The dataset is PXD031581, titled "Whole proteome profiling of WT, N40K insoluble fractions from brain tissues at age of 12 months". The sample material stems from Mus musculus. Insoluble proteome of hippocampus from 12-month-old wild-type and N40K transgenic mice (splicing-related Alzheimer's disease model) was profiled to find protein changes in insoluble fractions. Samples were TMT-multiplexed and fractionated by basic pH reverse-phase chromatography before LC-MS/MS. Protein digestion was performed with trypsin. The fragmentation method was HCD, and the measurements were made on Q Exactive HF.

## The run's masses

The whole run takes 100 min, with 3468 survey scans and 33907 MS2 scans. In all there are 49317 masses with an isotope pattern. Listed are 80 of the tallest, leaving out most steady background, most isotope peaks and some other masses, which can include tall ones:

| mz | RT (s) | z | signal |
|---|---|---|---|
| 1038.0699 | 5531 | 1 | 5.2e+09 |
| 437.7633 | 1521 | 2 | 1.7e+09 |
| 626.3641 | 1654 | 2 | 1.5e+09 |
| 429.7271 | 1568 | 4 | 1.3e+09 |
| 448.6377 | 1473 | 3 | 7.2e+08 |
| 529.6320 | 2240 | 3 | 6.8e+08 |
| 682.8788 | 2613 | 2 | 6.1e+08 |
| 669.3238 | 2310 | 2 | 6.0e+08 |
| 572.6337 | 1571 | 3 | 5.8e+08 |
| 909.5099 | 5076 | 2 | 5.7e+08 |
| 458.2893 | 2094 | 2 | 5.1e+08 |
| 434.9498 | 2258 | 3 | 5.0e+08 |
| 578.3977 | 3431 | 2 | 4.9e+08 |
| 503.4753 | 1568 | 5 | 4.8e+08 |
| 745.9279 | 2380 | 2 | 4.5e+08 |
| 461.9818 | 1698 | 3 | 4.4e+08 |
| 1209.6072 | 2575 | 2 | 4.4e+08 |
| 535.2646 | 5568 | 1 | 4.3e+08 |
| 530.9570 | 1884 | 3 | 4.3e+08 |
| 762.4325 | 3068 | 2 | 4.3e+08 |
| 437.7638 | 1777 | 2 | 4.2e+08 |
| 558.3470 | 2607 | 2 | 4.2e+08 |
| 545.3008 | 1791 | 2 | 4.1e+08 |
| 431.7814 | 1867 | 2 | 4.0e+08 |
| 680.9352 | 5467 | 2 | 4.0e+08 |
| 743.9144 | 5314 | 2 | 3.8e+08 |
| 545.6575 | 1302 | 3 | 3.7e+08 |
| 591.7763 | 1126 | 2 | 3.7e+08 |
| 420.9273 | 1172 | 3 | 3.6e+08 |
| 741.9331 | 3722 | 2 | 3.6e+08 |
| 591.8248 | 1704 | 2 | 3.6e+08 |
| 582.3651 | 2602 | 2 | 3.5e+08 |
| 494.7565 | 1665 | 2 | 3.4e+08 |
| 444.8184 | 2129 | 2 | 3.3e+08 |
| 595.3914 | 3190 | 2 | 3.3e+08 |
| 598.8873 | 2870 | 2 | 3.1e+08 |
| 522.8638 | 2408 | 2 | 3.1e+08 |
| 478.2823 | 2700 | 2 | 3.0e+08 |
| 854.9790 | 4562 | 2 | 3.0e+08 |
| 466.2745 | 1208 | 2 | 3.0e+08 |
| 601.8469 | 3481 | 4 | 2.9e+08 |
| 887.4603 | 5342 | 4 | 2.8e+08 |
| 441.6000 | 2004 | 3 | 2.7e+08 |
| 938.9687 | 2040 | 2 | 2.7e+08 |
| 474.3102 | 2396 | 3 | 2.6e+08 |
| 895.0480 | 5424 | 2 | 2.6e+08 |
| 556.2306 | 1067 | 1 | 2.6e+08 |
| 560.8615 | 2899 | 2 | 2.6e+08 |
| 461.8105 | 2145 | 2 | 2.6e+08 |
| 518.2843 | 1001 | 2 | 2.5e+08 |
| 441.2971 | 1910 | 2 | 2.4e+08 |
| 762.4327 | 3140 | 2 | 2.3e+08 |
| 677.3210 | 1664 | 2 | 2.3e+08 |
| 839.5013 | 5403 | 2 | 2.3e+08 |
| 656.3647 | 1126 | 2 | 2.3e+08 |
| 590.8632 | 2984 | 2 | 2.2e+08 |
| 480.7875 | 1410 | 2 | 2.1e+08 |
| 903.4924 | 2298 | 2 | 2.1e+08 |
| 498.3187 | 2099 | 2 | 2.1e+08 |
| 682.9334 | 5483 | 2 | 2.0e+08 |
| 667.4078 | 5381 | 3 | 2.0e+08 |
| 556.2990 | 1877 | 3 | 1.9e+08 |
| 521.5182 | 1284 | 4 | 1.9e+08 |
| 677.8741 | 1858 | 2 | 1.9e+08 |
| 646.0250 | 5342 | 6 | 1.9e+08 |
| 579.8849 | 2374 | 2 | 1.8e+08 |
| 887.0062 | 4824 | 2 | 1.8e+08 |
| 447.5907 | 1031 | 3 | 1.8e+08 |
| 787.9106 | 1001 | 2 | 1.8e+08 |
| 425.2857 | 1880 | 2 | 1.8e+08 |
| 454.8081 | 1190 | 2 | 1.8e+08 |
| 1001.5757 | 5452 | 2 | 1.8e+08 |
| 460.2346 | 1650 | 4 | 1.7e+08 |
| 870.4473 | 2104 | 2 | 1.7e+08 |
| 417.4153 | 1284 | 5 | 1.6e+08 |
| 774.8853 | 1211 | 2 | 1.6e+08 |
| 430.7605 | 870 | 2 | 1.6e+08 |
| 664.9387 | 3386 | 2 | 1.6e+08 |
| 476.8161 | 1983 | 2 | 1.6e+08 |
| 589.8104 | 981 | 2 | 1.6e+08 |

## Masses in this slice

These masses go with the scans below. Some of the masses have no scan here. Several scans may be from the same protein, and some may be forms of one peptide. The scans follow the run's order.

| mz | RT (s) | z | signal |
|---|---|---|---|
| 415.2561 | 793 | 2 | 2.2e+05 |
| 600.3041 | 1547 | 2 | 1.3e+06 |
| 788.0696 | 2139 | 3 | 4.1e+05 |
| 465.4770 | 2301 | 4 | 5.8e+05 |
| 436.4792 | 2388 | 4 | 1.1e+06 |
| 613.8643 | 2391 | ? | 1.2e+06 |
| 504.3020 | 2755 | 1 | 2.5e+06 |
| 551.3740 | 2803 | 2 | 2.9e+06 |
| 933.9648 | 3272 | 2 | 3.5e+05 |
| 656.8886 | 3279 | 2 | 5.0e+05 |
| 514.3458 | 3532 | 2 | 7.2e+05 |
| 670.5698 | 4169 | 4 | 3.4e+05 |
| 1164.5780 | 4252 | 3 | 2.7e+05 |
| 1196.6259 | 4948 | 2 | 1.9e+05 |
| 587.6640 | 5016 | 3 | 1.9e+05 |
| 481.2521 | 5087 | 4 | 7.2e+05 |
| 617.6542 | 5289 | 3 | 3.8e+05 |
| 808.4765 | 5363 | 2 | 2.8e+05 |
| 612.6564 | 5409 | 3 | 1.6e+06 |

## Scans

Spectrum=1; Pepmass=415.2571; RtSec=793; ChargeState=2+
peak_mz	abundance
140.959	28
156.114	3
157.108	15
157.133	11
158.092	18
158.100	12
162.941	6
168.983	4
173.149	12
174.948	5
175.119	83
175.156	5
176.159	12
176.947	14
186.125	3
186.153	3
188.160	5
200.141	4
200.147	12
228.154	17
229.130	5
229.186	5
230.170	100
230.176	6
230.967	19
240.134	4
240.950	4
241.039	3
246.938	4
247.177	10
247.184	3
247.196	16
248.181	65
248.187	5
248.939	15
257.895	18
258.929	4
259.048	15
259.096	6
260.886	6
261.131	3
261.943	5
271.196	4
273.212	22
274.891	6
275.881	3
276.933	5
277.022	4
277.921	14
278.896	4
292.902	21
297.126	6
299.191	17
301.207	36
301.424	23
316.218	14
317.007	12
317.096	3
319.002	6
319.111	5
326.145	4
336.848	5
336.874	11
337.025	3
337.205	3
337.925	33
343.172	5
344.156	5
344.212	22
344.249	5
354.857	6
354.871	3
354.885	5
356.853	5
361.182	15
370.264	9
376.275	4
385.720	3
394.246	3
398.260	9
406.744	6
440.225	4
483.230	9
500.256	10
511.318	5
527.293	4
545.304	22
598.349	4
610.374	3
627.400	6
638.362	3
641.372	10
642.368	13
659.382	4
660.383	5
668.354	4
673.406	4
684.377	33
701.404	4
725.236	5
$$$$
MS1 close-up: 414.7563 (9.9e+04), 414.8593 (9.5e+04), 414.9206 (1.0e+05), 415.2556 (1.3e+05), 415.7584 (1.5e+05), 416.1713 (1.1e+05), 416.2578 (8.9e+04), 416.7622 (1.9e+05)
Matched peaks: nothing assigned
Proposed peptide: not identified

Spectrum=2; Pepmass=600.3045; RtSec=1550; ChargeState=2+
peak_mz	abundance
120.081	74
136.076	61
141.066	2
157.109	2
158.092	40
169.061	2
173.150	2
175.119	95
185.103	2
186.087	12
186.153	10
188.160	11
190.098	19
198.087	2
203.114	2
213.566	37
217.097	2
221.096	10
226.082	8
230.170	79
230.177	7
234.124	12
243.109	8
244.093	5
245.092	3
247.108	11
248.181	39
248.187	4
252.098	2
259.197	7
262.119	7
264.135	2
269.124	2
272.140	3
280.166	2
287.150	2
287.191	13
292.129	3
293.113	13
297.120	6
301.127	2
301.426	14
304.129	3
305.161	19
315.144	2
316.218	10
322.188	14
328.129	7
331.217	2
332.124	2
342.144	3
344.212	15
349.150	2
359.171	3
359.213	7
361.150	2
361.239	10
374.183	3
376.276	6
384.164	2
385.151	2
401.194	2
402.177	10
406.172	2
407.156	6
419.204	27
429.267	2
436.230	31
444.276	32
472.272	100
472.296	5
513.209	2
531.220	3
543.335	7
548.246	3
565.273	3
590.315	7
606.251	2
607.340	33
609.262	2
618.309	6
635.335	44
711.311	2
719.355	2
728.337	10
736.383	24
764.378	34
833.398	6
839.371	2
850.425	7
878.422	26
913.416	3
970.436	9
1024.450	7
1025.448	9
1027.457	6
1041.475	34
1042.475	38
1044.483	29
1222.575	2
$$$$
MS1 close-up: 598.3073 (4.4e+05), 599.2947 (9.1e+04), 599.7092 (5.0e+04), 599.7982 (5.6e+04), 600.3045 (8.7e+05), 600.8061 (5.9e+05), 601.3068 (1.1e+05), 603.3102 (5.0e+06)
Matched peaks: 175.12 = y1 | 322.19 = y2 | 436.23 = y3 | 565.27 = y4 | 728.34 = y5 | 913.42 = y7 | 287.19 = b1 | 344.21 = b2 | 472.27 = b3 | 635.34 = b4 | 764.38 = b5 | 878.42 = b6 | 157.11 = y1-H2O | 158.09 = y1-NH3 | 305.16 = y2-NH3 | 419.20 = y3-NH3 | 548.25 = y4-NH3 | 711.31 = y5-NH3 | 839.37 = y6-NH3 | 618.31 = b4-NH3 | 259.20 = a1 | 316.22 = a2 | 444.28 = a3 | 607.34 = a4 | 736.38 = a5 | 850.43 = a6 | 186.09 = int(GQ) | 226.08 = int(EN-H2O) | 234.12 = int(NF-CO) | 244.09 = int(EN) | 262.12 = int(NF) | 264.14 = int(QY-CO) | 292.13 = int(QY) | 293.11 = int(YE) | 349.15 = int(GQY) | 407.16 = int(YEN) | 120.08 = immonium F | 136.08 = immonium Y | 230.17 = tag ion
Proposed peptide: [+229.1629]-GGQYENFR
Assignment confidence: 0.99
From: Zinc finger CCCH domain-containing protein 18 (Zc3h18, Q0P678)

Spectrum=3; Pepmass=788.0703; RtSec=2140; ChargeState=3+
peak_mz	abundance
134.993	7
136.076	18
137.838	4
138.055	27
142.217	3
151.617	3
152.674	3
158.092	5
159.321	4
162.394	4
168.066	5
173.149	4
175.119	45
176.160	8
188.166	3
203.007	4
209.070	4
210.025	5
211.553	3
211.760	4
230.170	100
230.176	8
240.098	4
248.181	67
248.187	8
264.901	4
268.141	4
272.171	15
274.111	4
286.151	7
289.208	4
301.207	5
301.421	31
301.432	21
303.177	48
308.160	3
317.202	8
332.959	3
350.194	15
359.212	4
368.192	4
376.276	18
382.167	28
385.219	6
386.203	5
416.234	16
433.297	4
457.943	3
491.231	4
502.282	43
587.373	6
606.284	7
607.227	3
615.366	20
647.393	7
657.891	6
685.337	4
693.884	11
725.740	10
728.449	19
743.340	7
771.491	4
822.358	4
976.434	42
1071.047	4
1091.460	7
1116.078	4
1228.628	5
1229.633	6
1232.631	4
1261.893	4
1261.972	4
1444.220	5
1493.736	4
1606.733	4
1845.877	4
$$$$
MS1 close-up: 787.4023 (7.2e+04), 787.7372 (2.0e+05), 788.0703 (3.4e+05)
Matched peaks: nothing assigned
Proposed peptide: no reliable match

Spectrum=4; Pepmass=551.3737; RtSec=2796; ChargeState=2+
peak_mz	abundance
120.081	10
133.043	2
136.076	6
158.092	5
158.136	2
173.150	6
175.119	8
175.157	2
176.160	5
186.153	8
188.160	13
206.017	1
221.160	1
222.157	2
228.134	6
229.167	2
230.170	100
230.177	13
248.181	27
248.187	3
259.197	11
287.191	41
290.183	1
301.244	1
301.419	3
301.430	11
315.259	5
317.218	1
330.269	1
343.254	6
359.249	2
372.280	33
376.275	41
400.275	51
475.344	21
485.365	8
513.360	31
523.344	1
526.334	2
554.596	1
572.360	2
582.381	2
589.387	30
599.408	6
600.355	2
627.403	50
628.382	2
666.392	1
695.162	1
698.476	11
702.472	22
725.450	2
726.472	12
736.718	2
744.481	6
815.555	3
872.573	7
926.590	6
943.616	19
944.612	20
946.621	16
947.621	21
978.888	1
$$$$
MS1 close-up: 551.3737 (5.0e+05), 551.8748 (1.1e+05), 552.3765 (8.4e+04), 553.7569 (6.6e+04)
Matched peaks: 376.28 = y1 | 475.34 = y2 | 589.39 = y4 | 702.47 = y5 | 815.56 = y6 | 287.19 = b1 | 400.28 = b2 | 513.36 = b3 | 627.40 = b5 | 726.47 = b6 | 359.25 = y1-NH3 | 572.36 = y4-NH3 | 259.20 = a1 | 372.28 = a2 | 485.37 = a3 | 599.41 = a5 | 698.48 = a6 | 228.13 = int(IGG) | 230.17 = tag ion
Proposed peptide: [+229.1629]-GIIGGVK[+229.1629]
Assignment confidence: 0.90
From: Phosphorylase b kinase regulatory subunit beta (Phkb, Q7TSH2)

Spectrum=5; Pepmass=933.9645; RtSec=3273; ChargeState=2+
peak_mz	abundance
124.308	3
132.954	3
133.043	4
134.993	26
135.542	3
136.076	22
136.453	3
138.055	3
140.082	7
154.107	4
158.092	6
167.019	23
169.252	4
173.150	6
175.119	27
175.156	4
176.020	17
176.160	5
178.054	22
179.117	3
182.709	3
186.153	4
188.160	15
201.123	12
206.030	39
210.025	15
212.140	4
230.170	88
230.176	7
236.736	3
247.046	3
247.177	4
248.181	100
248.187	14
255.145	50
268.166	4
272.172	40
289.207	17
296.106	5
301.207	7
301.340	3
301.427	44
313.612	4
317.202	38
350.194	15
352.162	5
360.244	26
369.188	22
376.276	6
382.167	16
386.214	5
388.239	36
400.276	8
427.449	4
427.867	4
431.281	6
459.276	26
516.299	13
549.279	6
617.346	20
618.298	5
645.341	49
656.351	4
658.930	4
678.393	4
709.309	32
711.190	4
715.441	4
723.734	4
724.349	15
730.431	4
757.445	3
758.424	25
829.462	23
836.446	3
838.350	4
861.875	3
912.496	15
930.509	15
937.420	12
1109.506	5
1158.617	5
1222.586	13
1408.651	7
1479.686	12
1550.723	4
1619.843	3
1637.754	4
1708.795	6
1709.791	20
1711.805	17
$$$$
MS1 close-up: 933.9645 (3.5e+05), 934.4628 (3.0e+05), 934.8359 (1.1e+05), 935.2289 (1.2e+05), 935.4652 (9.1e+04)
Matched peaks: 175.12 = y1 | 272.17 = y2 | 386.21 = y3 | 549.28 = y4 | 709.31 = y5 | 838.35 = y6 | 937.42 = y7 | 1109.51 = y9 | 1222.59 = y10 | 1408.65 = y12 | 1479.69 = y13 | 1550.72 = y14 | 317.20 = b1 | 388.24 = b2 | 459.28 = b3 | 516.30 = b4 | 645.34 = b5 | 758.42 = b6 | 829.46 = b7 | 930.51 = b8 | 1158.62 = b10 | 158.09 = y1-NH3 | 255.15 = y2-NH3 | 369.19 = y3-NH3 | 912.50 = b8-H2O | 289.21 = a1 | 360.24 = a2 | 431.28 = a3 | 617.35 = a5 | 730.43 = a6 | 201.12 = int(TV) | 133.04 = immonium C(cam) | 136.08 = immonium Y | 230.17 = tag ion
Proposed peptide: [+229.1629]-SAAGELATVEC[+57.0215]YNPR
Assignment confidence: 0.99
From: Kelch-like protein 9 (Klhl9, Q6ZPT1)

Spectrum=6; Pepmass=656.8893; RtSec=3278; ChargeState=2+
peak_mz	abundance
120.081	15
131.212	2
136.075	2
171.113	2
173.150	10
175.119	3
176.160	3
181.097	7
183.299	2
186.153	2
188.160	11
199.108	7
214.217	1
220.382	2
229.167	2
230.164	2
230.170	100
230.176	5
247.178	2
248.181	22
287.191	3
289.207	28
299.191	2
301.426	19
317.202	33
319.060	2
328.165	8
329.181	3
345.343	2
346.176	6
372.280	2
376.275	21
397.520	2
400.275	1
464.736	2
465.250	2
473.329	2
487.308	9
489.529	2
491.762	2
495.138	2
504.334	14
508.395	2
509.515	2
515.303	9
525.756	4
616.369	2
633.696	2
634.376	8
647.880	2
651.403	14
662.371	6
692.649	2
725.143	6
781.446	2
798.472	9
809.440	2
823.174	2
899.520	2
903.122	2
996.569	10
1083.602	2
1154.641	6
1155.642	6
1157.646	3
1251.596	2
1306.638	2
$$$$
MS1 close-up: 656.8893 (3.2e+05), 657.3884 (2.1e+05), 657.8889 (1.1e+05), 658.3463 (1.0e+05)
Matched peaks: 376.28 = y1 | 504.33 = y2 | 651.40 = y3 | 798.47 = y4 | 899.52 = y5 | 996.57 = y6 | 317.20 = b1 | 515.30 = b3 | 662.37 = b4 | 809.44 = b5 | 634.38 = y3-NH3 | 781.45 = y4-NH3 | 289.21 = a1 | 487.31 = a3 | 647.88 = parent-H2O++ | 328.17 = int(PTF-H2O) | 346.18 = int(PTF) | 120.08 = immonium F | 230.17 = tag ion
Proposed peptide: [+229.1629]-SPTFFQK[+229.1629]
Assignment confidence: 0.99
From: E3 ubiquitin-protein ligase TRIM37 (Trim37, Q6PCX9)

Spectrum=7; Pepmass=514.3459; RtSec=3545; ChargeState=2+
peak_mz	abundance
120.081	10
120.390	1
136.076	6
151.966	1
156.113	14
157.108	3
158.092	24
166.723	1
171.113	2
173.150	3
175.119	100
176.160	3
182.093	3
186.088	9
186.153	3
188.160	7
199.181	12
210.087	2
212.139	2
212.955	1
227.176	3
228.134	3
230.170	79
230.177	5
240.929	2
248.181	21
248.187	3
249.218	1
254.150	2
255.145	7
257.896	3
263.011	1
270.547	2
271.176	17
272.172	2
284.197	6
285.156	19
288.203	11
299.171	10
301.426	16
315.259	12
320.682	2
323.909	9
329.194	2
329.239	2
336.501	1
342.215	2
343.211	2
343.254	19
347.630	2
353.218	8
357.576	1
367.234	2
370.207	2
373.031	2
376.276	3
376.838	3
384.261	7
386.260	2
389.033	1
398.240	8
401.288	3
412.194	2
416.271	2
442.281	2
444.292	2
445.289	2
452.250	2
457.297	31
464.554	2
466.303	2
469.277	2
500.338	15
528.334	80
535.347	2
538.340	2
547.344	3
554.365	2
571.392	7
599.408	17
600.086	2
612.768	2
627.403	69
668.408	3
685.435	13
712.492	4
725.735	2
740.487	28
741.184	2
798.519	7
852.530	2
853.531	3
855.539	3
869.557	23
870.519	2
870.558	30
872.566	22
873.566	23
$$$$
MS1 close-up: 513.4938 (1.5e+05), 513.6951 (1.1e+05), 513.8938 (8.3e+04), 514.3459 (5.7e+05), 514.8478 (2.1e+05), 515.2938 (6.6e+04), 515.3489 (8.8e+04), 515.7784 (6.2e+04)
Matched peaks: 175.12 = y1 | 288.20 = y2 | 401.29 = y3 | 571.39 = y5 | 685.44 = y6 | 343.25 = b1 | 457.30 = b2 | 528.33 = b3 | 627.40 = b4 | 740.49 = b5 | 157.11 = y1-H2O | 158.09 = y1-NH3 | 271.18 = y2-NH3 | 384.26 = y3-NH3 | 554.37 = y5-NH3 | 668.41 = y6-NH3 | 315.26 = a1 | 500.34 = a3 | 599.41 = a4 | 712.49 = a5 | 171.11 = int(AV) | 186.09 = int(NA) | 199.18 = int(LI-CO) | 227.18 = int(LI) | 284.20 = int(AVL) | 285.16 = int(NAV) | 398.24 = int(NAVL) | 230.17 = tag ion
Proposed peptide: [+229.1629]-LNAVLIR
Assignment confidence: 0.99
From: Rho guanine nucleotide exchange factor 11 (Arhgef11, Q68FM7)

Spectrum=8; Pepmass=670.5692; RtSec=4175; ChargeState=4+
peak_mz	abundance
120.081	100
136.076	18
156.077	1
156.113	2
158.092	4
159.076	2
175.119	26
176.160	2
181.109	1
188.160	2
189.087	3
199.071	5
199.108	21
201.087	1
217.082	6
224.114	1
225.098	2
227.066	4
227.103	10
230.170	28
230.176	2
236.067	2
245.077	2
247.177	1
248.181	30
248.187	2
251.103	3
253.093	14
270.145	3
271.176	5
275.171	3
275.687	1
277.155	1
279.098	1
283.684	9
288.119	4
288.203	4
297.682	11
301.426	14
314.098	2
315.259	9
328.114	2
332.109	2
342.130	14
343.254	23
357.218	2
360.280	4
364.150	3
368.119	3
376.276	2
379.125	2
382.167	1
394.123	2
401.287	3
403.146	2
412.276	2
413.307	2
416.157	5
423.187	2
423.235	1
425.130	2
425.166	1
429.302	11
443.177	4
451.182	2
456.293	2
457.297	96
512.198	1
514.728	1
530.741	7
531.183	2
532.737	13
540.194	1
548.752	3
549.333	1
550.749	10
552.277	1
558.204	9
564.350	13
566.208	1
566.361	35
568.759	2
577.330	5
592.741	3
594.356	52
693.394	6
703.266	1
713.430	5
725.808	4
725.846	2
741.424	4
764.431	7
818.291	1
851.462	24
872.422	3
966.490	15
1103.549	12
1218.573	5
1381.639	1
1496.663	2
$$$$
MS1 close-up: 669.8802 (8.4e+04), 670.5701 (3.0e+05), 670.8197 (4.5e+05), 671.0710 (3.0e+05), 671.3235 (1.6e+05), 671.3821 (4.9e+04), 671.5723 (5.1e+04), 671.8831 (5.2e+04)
Matched peaks: 175.12 = y1 | 288.20 = y2 | 401.29 = y3 | 564.35 = y4 | 693.39 = y5 | 764.43 = y6 | 851.46 = y7 | 966.49 = y8 | 1103.55 = y9 | 552.28 = y9++ | 1218.57 = y10 | 1381.64 = y11 | 1496.66 = y12 | 343.25 = b1 | 457.30 = b2 | 594.36 = b3 | 297.68 = b3++ | 741.42 = b4 | 158.09 = y1-NH3 | 271.18 = y2-NH3 | 577.33 = b3-NH3 | 315.26 = a1 | 429.30 = a2 | 566.36 = a3 | 713.43 = a4 | 159.08 = int(SA) | 189.09 = int(DT-CO) | 199.07 = int(DT-H2O) | 199.11 = int(PE-CO) | 201.09 = int(AE) | 217.08 = int(DT) | 225.10 = int(DH-CO) | 227.07 = int(ED-H2O) | 227.10 = int(PE) | 245.08 = int(ED) | 251.10 = int(DY-CO) | 253.09 = int(DH) | 277.16 = int(YL) | 279.10 = int(DY) | 288.12 = int(SAE) | 314.10 = int(DTD-H2O) | 332.11 = int(DTD) | 342.13 = int(PED) | 364.15 = int(AEY) | 368.12 = int(DHD) | 394.12 = int(DYD) | 403.15 = int(DSAE) | 416.16 = int(YDH) | 443.18 = int(PEDT) | 451.18 = int(SAEY) | 531.18 = int(DYDH) | 558.20 = int(PEDTD) | 120.08 = immonium F | 136.08 = immonium Y | 230.17 = tag ion
Proposed peptide: [+229.1629]-INHFPEDTDYDHDSAEYLLR
Assignment confidence: 0.99
From: Voltage-dependent calcium channel gamma-8 subunit (Cacng8, Q8VHW2)

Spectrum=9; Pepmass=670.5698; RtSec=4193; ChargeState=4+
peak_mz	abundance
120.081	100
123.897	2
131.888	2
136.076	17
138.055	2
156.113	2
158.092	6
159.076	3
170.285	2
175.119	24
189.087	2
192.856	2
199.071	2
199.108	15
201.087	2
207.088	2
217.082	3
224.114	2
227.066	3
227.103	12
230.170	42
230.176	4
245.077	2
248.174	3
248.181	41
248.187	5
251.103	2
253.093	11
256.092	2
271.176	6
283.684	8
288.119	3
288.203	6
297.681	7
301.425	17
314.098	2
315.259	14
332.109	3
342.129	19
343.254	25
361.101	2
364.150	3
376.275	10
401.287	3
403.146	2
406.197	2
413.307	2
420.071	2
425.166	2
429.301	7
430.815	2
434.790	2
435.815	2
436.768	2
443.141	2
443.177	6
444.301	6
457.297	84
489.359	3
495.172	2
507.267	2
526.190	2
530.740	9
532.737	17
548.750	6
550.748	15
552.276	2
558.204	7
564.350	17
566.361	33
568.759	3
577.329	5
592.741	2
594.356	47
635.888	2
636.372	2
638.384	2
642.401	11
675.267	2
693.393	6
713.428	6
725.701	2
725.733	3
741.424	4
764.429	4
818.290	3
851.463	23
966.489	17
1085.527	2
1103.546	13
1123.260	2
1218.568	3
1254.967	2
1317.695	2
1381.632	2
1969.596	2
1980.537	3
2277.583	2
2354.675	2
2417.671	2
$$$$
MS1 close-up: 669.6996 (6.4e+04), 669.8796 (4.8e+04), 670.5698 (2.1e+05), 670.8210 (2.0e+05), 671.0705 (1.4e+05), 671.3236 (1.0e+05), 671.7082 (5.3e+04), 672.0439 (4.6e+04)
Same precursor as scan 8 and at about the same time. The peaks in common include that scan's y5, y6, y7, y8, y9, y9++, y10 and y11.
Matched peaks: 175.12 = y1 | 288.20 = y2 | 401.29 = y3 | 564.35 = y4 | 693.39 = y5 | 764.43 = y6 | 851.46 = y7 | 966.49 = y8 | 1103.55 = y9 | 552.28 = y9++ | 1218.57 = y10 | 1381.63 = y11 | 343.25 = b1 | 457.30 = b2 | 594.36 = b3 | 297.68 = b3++ | 741.42 = b4 | 158.09 = y1-NH3 | 271.18 = y2-NH3 | 1085.53 = y9-H2O | 577.33 = b3-NH3 | 315.26 = a1 | 429.30 = a2 | 566.36 = a3 | 713.43 = a4 | 159.08 = int(SA) | 189.09 = int(DT-CO) | 199.07 = int(DT-H2O) | 199.11 = int(PE-CO) | 201.09 = int(AE) | 217.08 = int(DT) | 227.07 = int(ED-H2O) | 227.10 = int(PE) | 245.08 = int(ED) | 253.09 = int(DH) | 288.12 = int(SAE) | 314.10 = int(DTD-H2O) | 332.11 = int(DTD) | 342.13 = int(PED) | 364.15 = int(AEY) | 403.15 = int(DSAE) | 406.20 = int(EYL) | 443.18 = int(PEDT) | 495.17 = int(DTDY) | 558.20 = int(PEDTD) | 120.08 = immonium F | 136.08 = immonium Y | 230.17 = tag ion
Proposed peptide: [+229.1629]-INHFPEDTDYDHDSAEYLLR
Assignment confidence: 0.99
From: Voltage-dependent calcium channel gamma-8 subunit (Cacng8, Q8VHW2)

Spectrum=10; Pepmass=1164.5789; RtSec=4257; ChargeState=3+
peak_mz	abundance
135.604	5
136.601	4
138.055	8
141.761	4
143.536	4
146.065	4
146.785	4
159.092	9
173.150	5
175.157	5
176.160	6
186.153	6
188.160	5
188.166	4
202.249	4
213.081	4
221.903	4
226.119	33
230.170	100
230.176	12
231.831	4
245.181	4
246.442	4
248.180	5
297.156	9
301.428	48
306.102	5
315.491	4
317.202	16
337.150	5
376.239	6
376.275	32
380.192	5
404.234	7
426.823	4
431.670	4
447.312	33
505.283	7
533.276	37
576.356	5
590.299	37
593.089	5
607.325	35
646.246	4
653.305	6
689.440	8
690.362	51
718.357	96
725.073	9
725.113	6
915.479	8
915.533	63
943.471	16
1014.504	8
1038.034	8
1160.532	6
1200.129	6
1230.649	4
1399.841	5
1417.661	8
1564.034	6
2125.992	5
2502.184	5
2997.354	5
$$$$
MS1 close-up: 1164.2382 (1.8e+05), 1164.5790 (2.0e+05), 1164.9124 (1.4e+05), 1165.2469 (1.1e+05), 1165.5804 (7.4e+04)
Matched peaks: 376.28 = y1 | 447.31 = y2 | 576.36 = y3 | 689.44 = y4 | 915.53 = y6 | 1038.03 = y18++ | 317.20 = b1 | 404.23 = b2 | 533.28 = b3 | 590.30 = b4 | 718.36 = b5 | 943.47 = b7 | 1014.50 = b8 | 376.24 = a2 | 505.28 = a3 | 690.36 = a5 | 915.48 = a7 | 226.12 = int(QP) | 297.16 = int(PQA) | 159.09 = immonium W | 230.17 = tag ion
Proposed peptide: [+229.1629]-SSEGQPQATWDTGASSSGPFPRDPELEAK[+229.1629] as its M+1 isotope
Assignment confidence: 0.90
From: SWI/SNF-related matrix-associated actin-dependent regulator of chromatin subfamily A-like protein 1 (Smarcal1, Q8BJL0)

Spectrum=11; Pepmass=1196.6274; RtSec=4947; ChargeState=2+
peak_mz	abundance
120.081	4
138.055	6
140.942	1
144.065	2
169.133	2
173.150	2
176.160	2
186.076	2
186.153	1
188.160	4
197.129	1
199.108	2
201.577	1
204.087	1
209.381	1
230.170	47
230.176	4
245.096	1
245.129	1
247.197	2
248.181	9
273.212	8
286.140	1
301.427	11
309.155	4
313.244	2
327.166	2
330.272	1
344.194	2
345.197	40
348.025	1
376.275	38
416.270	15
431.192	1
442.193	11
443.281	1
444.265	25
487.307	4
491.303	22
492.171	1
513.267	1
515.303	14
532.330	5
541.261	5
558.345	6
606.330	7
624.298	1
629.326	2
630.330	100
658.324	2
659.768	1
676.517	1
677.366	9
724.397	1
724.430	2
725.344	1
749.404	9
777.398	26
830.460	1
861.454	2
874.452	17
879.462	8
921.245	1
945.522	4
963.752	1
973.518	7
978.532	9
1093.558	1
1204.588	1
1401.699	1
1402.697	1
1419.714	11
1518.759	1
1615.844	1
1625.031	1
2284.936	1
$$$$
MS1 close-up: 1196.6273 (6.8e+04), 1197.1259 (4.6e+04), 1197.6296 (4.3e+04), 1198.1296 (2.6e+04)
Matched peaks: 376.28 = y1 | 491.30 = y2 | 606.33 = y3 | 677.37 = y4 | 879.46 = y6 | 978.53 = y7 | 1093.56 = y8 | 1419.71 = y11 | 1615.84 = y13 | 345.20 = b1 | 444.27 = b2 | 515.30 = b3 | 630.33 = b4 | 777.40 = b5 | 874.45 = b6 | 973.52 = b7 | 861.45 = y6-H2O | 1204.59 = y9-NH3 | 1401.70 = y11-H2O | 1402.70 = y11-NH3 | 416.27 = a2 | 487.31 = a3 | 749.40 = a5 | 945.52 = a7 | 169.13 = int(PV-CO) | 197.13 = int(PV) | 199.11 = int(PT) | 245.13 = int(FP) | 286.14 = int(VAD) | 309.16 = int(PTQ-H2O) | 327.17 = int(PTQ) | 431.19 = int(ADFP) | 442.19 = int(PTQD) | 541.26 = int(PTQDV) | 120.08 = immonium F | 230.17 = tag ion
Proposed peptide: [+229.1629]-DVADFPVPTQDVTTADDK[+229.1629]
Assignment confidence: 0.90
From: RalBP1-associated Eps domain-containing protein 2 (Reps2, Q80XA6)

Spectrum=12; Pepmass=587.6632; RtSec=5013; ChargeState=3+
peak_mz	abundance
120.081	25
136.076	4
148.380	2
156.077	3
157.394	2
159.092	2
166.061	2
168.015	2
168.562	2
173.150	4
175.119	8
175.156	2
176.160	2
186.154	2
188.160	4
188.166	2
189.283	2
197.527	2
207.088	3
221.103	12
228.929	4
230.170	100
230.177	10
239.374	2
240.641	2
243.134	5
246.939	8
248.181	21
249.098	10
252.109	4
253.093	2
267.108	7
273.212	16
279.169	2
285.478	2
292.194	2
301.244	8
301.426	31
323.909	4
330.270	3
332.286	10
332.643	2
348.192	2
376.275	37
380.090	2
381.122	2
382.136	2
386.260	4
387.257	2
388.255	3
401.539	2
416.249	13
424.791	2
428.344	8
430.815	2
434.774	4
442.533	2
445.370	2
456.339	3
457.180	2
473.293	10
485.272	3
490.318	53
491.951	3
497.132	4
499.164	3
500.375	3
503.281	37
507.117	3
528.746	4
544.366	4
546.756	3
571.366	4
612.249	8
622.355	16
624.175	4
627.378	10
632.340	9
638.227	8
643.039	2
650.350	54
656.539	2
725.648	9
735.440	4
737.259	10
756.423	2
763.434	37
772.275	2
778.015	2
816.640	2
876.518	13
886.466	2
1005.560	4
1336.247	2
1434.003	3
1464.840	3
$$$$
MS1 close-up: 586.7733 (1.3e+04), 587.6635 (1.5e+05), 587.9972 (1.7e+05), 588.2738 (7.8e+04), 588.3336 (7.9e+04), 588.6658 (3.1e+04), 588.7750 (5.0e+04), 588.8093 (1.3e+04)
Matched peaks: 376.28 = y1 | 490.32 = y2 | 627.38 = y3 | 756.42 = y4 | 416.25 = b1 | 503.28 = b2 | 650.35 = b3 | 763.43 = b4 | 876.52 = b5 | 1005.56 = b6 | 473.29 = y2-NH3 | 485.27 = b2-H2O | 632.34 = b3-H2O | 388.26 = a1 | 622.36 = a3 | 735.44 = a4 | 243.13 = int(LE) | 249.10 = int(EH-H2O) | 252.11 = int(HN) | 267.11 = int(EH) | 348.19 = int(SFL) | 120.08 = immonium F | 159.09 = immonium W | 230.17 = tag ion
Proposed peptide: [+229.1629]-WSFLLEEHNK[+229.1629]
Assignment confidence: 0.99
From: SWI/SNF-related matrix-associated actin-dependent regulator of chromatin subfamily A-like protein 1 (Smarcal1, Q8BJL0)

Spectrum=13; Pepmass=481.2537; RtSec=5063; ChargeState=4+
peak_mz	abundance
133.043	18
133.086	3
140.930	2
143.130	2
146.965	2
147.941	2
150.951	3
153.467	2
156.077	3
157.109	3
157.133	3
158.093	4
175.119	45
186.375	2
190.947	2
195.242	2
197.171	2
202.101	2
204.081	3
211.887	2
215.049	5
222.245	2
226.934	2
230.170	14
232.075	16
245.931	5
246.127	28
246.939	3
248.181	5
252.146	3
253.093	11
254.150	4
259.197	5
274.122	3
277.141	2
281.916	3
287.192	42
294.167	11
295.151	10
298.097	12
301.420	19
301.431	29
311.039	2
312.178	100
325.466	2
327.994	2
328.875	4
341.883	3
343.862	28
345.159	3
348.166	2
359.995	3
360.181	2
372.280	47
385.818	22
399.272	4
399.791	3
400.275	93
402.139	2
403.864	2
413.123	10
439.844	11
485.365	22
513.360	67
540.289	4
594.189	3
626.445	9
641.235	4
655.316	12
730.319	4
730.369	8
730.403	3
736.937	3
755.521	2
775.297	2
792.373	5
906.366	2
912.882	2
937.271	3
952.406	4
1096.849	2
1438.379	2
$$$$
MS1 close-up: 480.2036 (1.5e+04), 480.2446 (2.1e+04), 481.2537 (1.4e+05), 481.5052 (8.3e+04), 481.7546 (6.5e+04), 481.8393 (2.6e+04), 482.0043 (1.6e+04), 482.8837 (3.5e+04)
Matched peaks: 175.12 = y1 | 312.18 = y2 | 540.29 = y4 | 655.32 = y5 | 792.37 = y6 | 952.41 = y7 | 287.19 = b1 | 400.28 = b2 | 513.36 = b3 | 626.45 = b4 | 157.11 = y1-H2O | 158.09 = y1-NH3 | 294.17 = y2-H2O | 295.15 = y2-NH3 | 259.20 = a1 | 372.28 = a2 | 485.37 = a3 | 204.08 = int(AC[+57.0215]-CO) | 232.08 = int(AC[+57.0215]) | 246.13 = int(C[+57.0215]L-CO) | 253.09 = int(HD) | 274.12 = int(C[+57.0215]L) | 298.10 = int(C[+57.0215]H) | 345.16 = int(IAC[+57.0215]) | 413.12 = int(C[+57.0215]HD) | 133.04 = immonium C(cam) | 230.17 = tag ion
Proposed peptide: [+229.1629]-GLLIAC[+57.0215]LC[+57.0215]HDLDHR
Assignment confidence: 0.99
From: cAMP and cAMP-inhibited cGMP 3',5'-cyclic phosphodiesterase 10A (Pde10a, Q8CA95)

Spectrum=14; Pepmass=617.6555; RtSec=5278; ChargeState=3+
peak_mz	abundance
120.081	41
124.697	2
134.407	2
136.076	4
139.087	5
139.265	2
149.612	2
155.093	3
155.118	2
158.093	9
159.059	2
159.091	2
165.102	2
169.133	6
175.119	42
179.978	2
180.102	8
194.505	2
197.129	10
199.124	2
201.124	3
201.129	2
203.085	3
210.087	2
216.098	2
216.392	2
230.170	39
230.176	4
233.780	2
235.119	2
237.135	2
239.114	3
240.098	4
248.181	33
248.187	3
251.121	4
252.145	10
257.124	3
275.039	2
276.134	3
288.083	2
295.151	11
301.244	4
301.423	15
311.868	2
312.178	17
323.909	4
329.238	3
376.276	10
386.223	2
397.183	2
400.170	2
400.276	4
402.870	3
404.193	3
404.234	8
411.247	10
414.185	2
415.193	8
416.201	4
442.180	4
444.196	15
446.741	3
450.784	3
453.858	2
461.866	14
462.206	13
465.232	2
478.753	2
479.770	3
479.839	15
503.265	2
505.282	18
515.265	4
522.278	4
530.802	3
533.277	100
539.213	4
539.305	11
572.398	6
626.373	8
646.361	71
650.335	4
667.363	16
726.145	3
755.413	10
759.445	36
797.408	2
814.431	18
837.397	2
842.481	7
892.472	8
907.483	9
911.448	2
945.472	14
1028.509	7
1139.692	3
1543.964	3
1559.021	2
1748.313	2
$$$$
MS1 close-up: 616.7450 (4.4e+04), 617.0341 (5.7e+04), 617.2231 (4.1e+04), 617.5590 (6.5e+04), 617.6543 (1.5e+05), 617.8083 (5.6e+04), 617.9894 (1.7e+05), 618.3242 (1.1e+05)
Matched peaks: 175.12 = y1 | 312.18 = y2 | 411.25 = y3 | 539.31 = y4 | 667.36 = y5 | 814.43 = y6 | 945.47 = y7 | 404.23 = b2 | 533.28 = b3 | 646.36 = b4 | 759.45 = b5 | 158.09 = y1-NH3 | 295.15 = y2-NH3 | 522.28 = y4-NH3 | 650.34 = y5-NH3 | 797.41 = y6-NH3 | 1028.51 = y8-CH4SO | 386.22 = b2-H2O | 515.27 = b3-H2O | 842.48 = b6-CH4SO | 505.28 = a3 | 237.14 = int(VH) | 257.12 = int(QQ) | 276.13 = int(FQ) | 404.19 = int(FQQ) | 503.27 = int(FQQV) | 120.08 = immonium F | 230.17 = tag ion
Proposed peptide: [+229.1629]-SSEILM[+15.9949]MFQQVHR
Assignment confidence: 0.98
From: E3 ubiquitin-protein ligase TRIM37 (Trim37, Q6PCX9)

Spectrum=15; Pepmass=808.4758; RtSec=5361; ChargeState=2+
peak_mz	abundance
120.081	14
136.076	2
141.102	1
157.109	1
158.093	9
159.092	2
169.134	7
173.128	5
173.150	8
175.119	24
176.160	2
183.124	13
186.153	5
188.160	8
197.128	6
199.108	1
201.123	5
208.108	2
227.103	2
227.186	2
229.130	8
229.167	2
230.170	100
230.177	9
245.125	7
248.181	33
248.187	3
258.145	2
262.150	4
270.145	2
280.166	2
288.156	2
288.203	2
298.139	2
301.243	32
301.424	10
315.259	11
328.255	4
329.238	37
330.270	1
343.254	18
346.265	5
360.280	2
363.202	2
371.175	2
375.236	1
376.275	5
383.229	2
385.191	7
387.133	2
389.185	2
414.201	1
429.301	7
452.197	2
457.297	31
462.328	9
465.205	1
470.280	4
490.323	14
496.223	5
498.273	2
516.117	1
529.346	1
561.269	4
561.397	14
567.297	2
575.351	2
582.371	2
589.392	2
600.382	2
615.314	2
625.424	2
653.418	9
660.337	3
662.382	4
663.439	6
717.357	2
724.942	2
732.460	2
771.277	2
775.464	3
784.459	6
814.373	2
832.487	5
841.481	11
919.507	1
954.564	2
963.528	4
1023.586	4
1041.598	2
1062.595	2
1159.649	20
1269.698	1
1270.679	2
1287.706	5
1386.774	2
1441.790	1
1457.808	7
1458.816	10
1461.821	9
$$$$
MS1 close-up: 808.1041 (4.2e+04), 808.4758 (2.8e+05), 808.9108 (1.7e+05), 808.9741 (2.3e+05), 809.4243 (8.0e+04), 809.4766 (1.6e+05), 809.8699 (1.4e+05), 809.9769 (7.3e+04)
Matched peaks: 175.12 = y1 | 262.15 = y2 | 375.24 = y3 | 575.35 = y5 | 662.38 = y6 | 775.46 = y7 | 832.49 = y8 | 963.53 = y9 | 1062.60 = y10 | 1159.65 = y11 | 1287.71 = y12 | 329.24 = b1 | 457.30 = b2 | 653.42 = b4 | 784.46 = b5 | 841.48 = b6 | 954.56 = b7 | 1041.60 = b8 | 157.11 = y1-H2O | 158.09 = y1-NH3 | 245.13 = y2-NH3 | 1269.70 = y12-H2O | 1270.68 = y12-NH3 | 1023.59 = b8-H2O | 301.24 = a1 | 429.30 = a2 | 625.42 = a4 | 258.15 = int(GIS) | 270.15 = int(SLS-H2O) | 288.16 = int(SLS) | 385.19 = int(PVMG) | 389.19 = int(MGIS) | 498.27 = int(PVMGI) | 230.17 = tag ion
Proposed peptide: [+229.1629]-VQPVMGISLSLSR
Assignment confidence: 0.99
From: Transmembrane protein 132A (Tmem132a, Q922P8)

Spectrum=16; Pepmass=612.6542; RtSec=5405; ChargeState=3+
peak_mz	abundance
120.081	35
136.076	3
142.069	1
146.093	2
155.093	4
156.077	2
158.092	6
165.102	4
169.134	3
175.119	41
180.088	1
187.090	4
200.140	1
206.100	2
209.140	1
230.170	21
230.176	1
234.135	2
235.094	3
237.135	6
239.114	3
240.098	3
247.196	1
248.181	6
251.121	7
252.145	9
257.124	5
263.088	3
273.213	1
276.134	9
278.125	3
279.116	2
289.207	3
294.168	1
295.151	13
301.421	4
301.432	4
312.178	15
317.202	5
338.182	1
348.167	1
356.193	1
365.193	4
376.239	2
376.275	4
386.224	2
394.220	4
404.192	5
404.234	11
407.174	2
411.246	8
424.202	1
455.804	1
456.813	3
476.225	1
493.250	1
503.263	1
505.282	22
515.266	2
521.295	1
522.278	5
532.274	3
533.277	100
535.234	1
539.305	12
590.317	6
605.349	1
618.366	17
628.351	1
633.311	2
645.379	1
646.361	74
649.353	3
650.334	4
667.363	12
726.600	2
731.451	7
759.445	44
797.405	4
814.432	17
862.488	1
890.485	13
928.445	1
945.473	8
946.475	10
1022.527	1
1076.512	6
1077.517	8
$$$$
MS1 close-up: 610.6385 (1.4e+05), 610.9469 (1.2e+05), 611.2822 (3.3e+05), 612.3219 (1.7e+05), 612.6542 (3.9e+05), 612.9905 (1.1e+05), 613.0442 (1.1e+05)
Matched peaks: 175.12 = y1 | 312.18 = y2 | 411.25 = y3 | 539.31 = y4 | 667.36 = y5 | 814.43 = y6 | 945.47 = y7 | 1076.51 = y8 | 317.20 = b1 | 404.23 = b2 | 533.28 = b3 | 646.36 = b4 | 759.45 = b5 | 890.49 = b6 | 158.09 = y1-NH3 | 294.17 = y2-H2O | 295.15 = y2-NH3 | 394.22 = y3-NH3 | 521.30 = y4-H2O | 522.28 = y4-NH3 | 650.33 = y5-NH3 | 797.41 = y6-NH3 | 928.45 = y7-NH3 | 386.22 = b2-H2O | 515.27 = b3-H2O | 628.35 = b4-H2O | 289.21 = a1 | 376.24 = a2 | 505.28 = a3 | 618.37 = a4 | 731.45 = a5 | 862.49 = a6 | 209.14 = int(VH-CO) | 235.09 = int(MM-CO) | 237.14 = int(VH) | 251.12 = int(MF-CO) | 257.12 = int(QQ) | 263.09 = int(MM) | 276.13 = int(FQ) | 279.12 = int(MF) | 356.19 = int(QQV) | 365.19 = int(QVH) | 404.19 = int(FQQ) | 407.17 = int(MFQ) | 493.25 = int(QQVH) | 503.26 = int(FQQV) | 535.23 = int(MFQQ) | 120.08 = immonium F | 230.17 = tag ion | 946.48 = y7 isotope | 1077.52 = y8 isotope
Proposed peptide: [+229.1629]-SSEILMMFQQVHR as its M+1 isotope
Assignment confidence: 0.99
From: E3 ubiquitin-protein ligase TRIM37 (Trim37, Q6PCX9)

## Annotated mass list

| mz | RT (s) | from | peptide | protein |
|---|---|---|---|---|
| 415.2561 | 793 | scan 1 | not assigned | - |
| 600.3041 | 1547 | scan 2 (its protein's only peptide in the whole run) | [+229.1629]-GGQYENFR | Zc3h18 (rests on one peptide) |
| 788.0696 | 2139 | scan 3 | not assigned | - |
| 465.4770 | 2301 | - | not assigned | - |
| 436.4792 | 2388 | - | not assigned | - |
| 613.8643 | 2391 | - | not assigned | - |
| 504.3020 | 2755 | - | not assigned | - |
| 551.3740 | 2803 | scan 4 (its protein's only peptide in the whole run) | [+229.1629]-GIIGGVK[+229.1629] | Phkb (rests on one peptide) |
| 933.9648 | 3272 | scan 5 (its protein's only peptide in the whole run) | [+229.1629]-SAAGELATVEC[+57.0215]YNPR | Klhl9 (rests on one peptide) |
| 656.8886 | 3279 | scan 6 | [+229.1629]-SPTFFQK[+229.1629] | Trim37 |
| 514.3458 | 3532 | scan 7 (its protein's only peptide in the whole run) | [+229.1629]-LNAVLIR | Arhgef11 (rests on one peptide) |
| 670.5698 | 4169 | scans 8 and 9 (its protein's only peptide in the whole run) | [+229.1629]-INHFPEDTDYDHDSAEYLLR | Cacng8 (rests on one peptide) |
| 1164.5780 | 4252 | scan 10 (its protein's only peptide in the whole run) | [+229.1629]-SSEGQPQATWDTGASSSGPFPRDPELEAK[+229.1629] as its M+1 isotope | Smarcal1 (rests on one peptide) |
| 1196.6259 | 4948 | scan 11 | [+229.1629]-DVADFPVPTQDVTTADDK[+229.1629] | Reps2 |
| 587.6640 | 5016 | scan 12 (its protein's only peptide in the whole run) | [+229.1629]-WSFLLEEHNK[+229.1629] | Smarcal1 (rests on one peptide) |
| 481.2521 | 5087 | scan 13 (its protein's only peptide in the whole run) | [+229.1629]-GLLIAC[+57.0215]LC[+57.0215]HDLDHR | Pde10a (rests on one peptide) |
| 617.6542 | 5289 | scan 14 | [+229.1629]-SSEILM[+15.9949]MFQQVHR | Trim37 |
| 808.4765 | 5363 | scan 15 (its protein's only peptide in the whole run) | [+229.1629]-VQPVMGISLSLSR | Tmem132a (rests on one peptide) |
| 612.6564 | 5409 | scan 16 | [+229.1629]-SSEILMMFQQVHR as its M+1 isotope | Trim37 |

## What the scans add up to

- Scans 6, 14 and 16: 2 peptides of E3 ubiquitin-protein ligase TRIM37 (Trim37, Q6PCX9). These scans cover residues 241-253 and 405-411 of its 961 residues.
- Scans 10 and 12: 2 peptides of SWI/SNF-related matrix-associated actin-dependent regulator of chromatin subfamily A-like protein 1 (Smarcal1, Q8BJL0). These scans cover residues 132-160 and 331-340 of its 910 residues.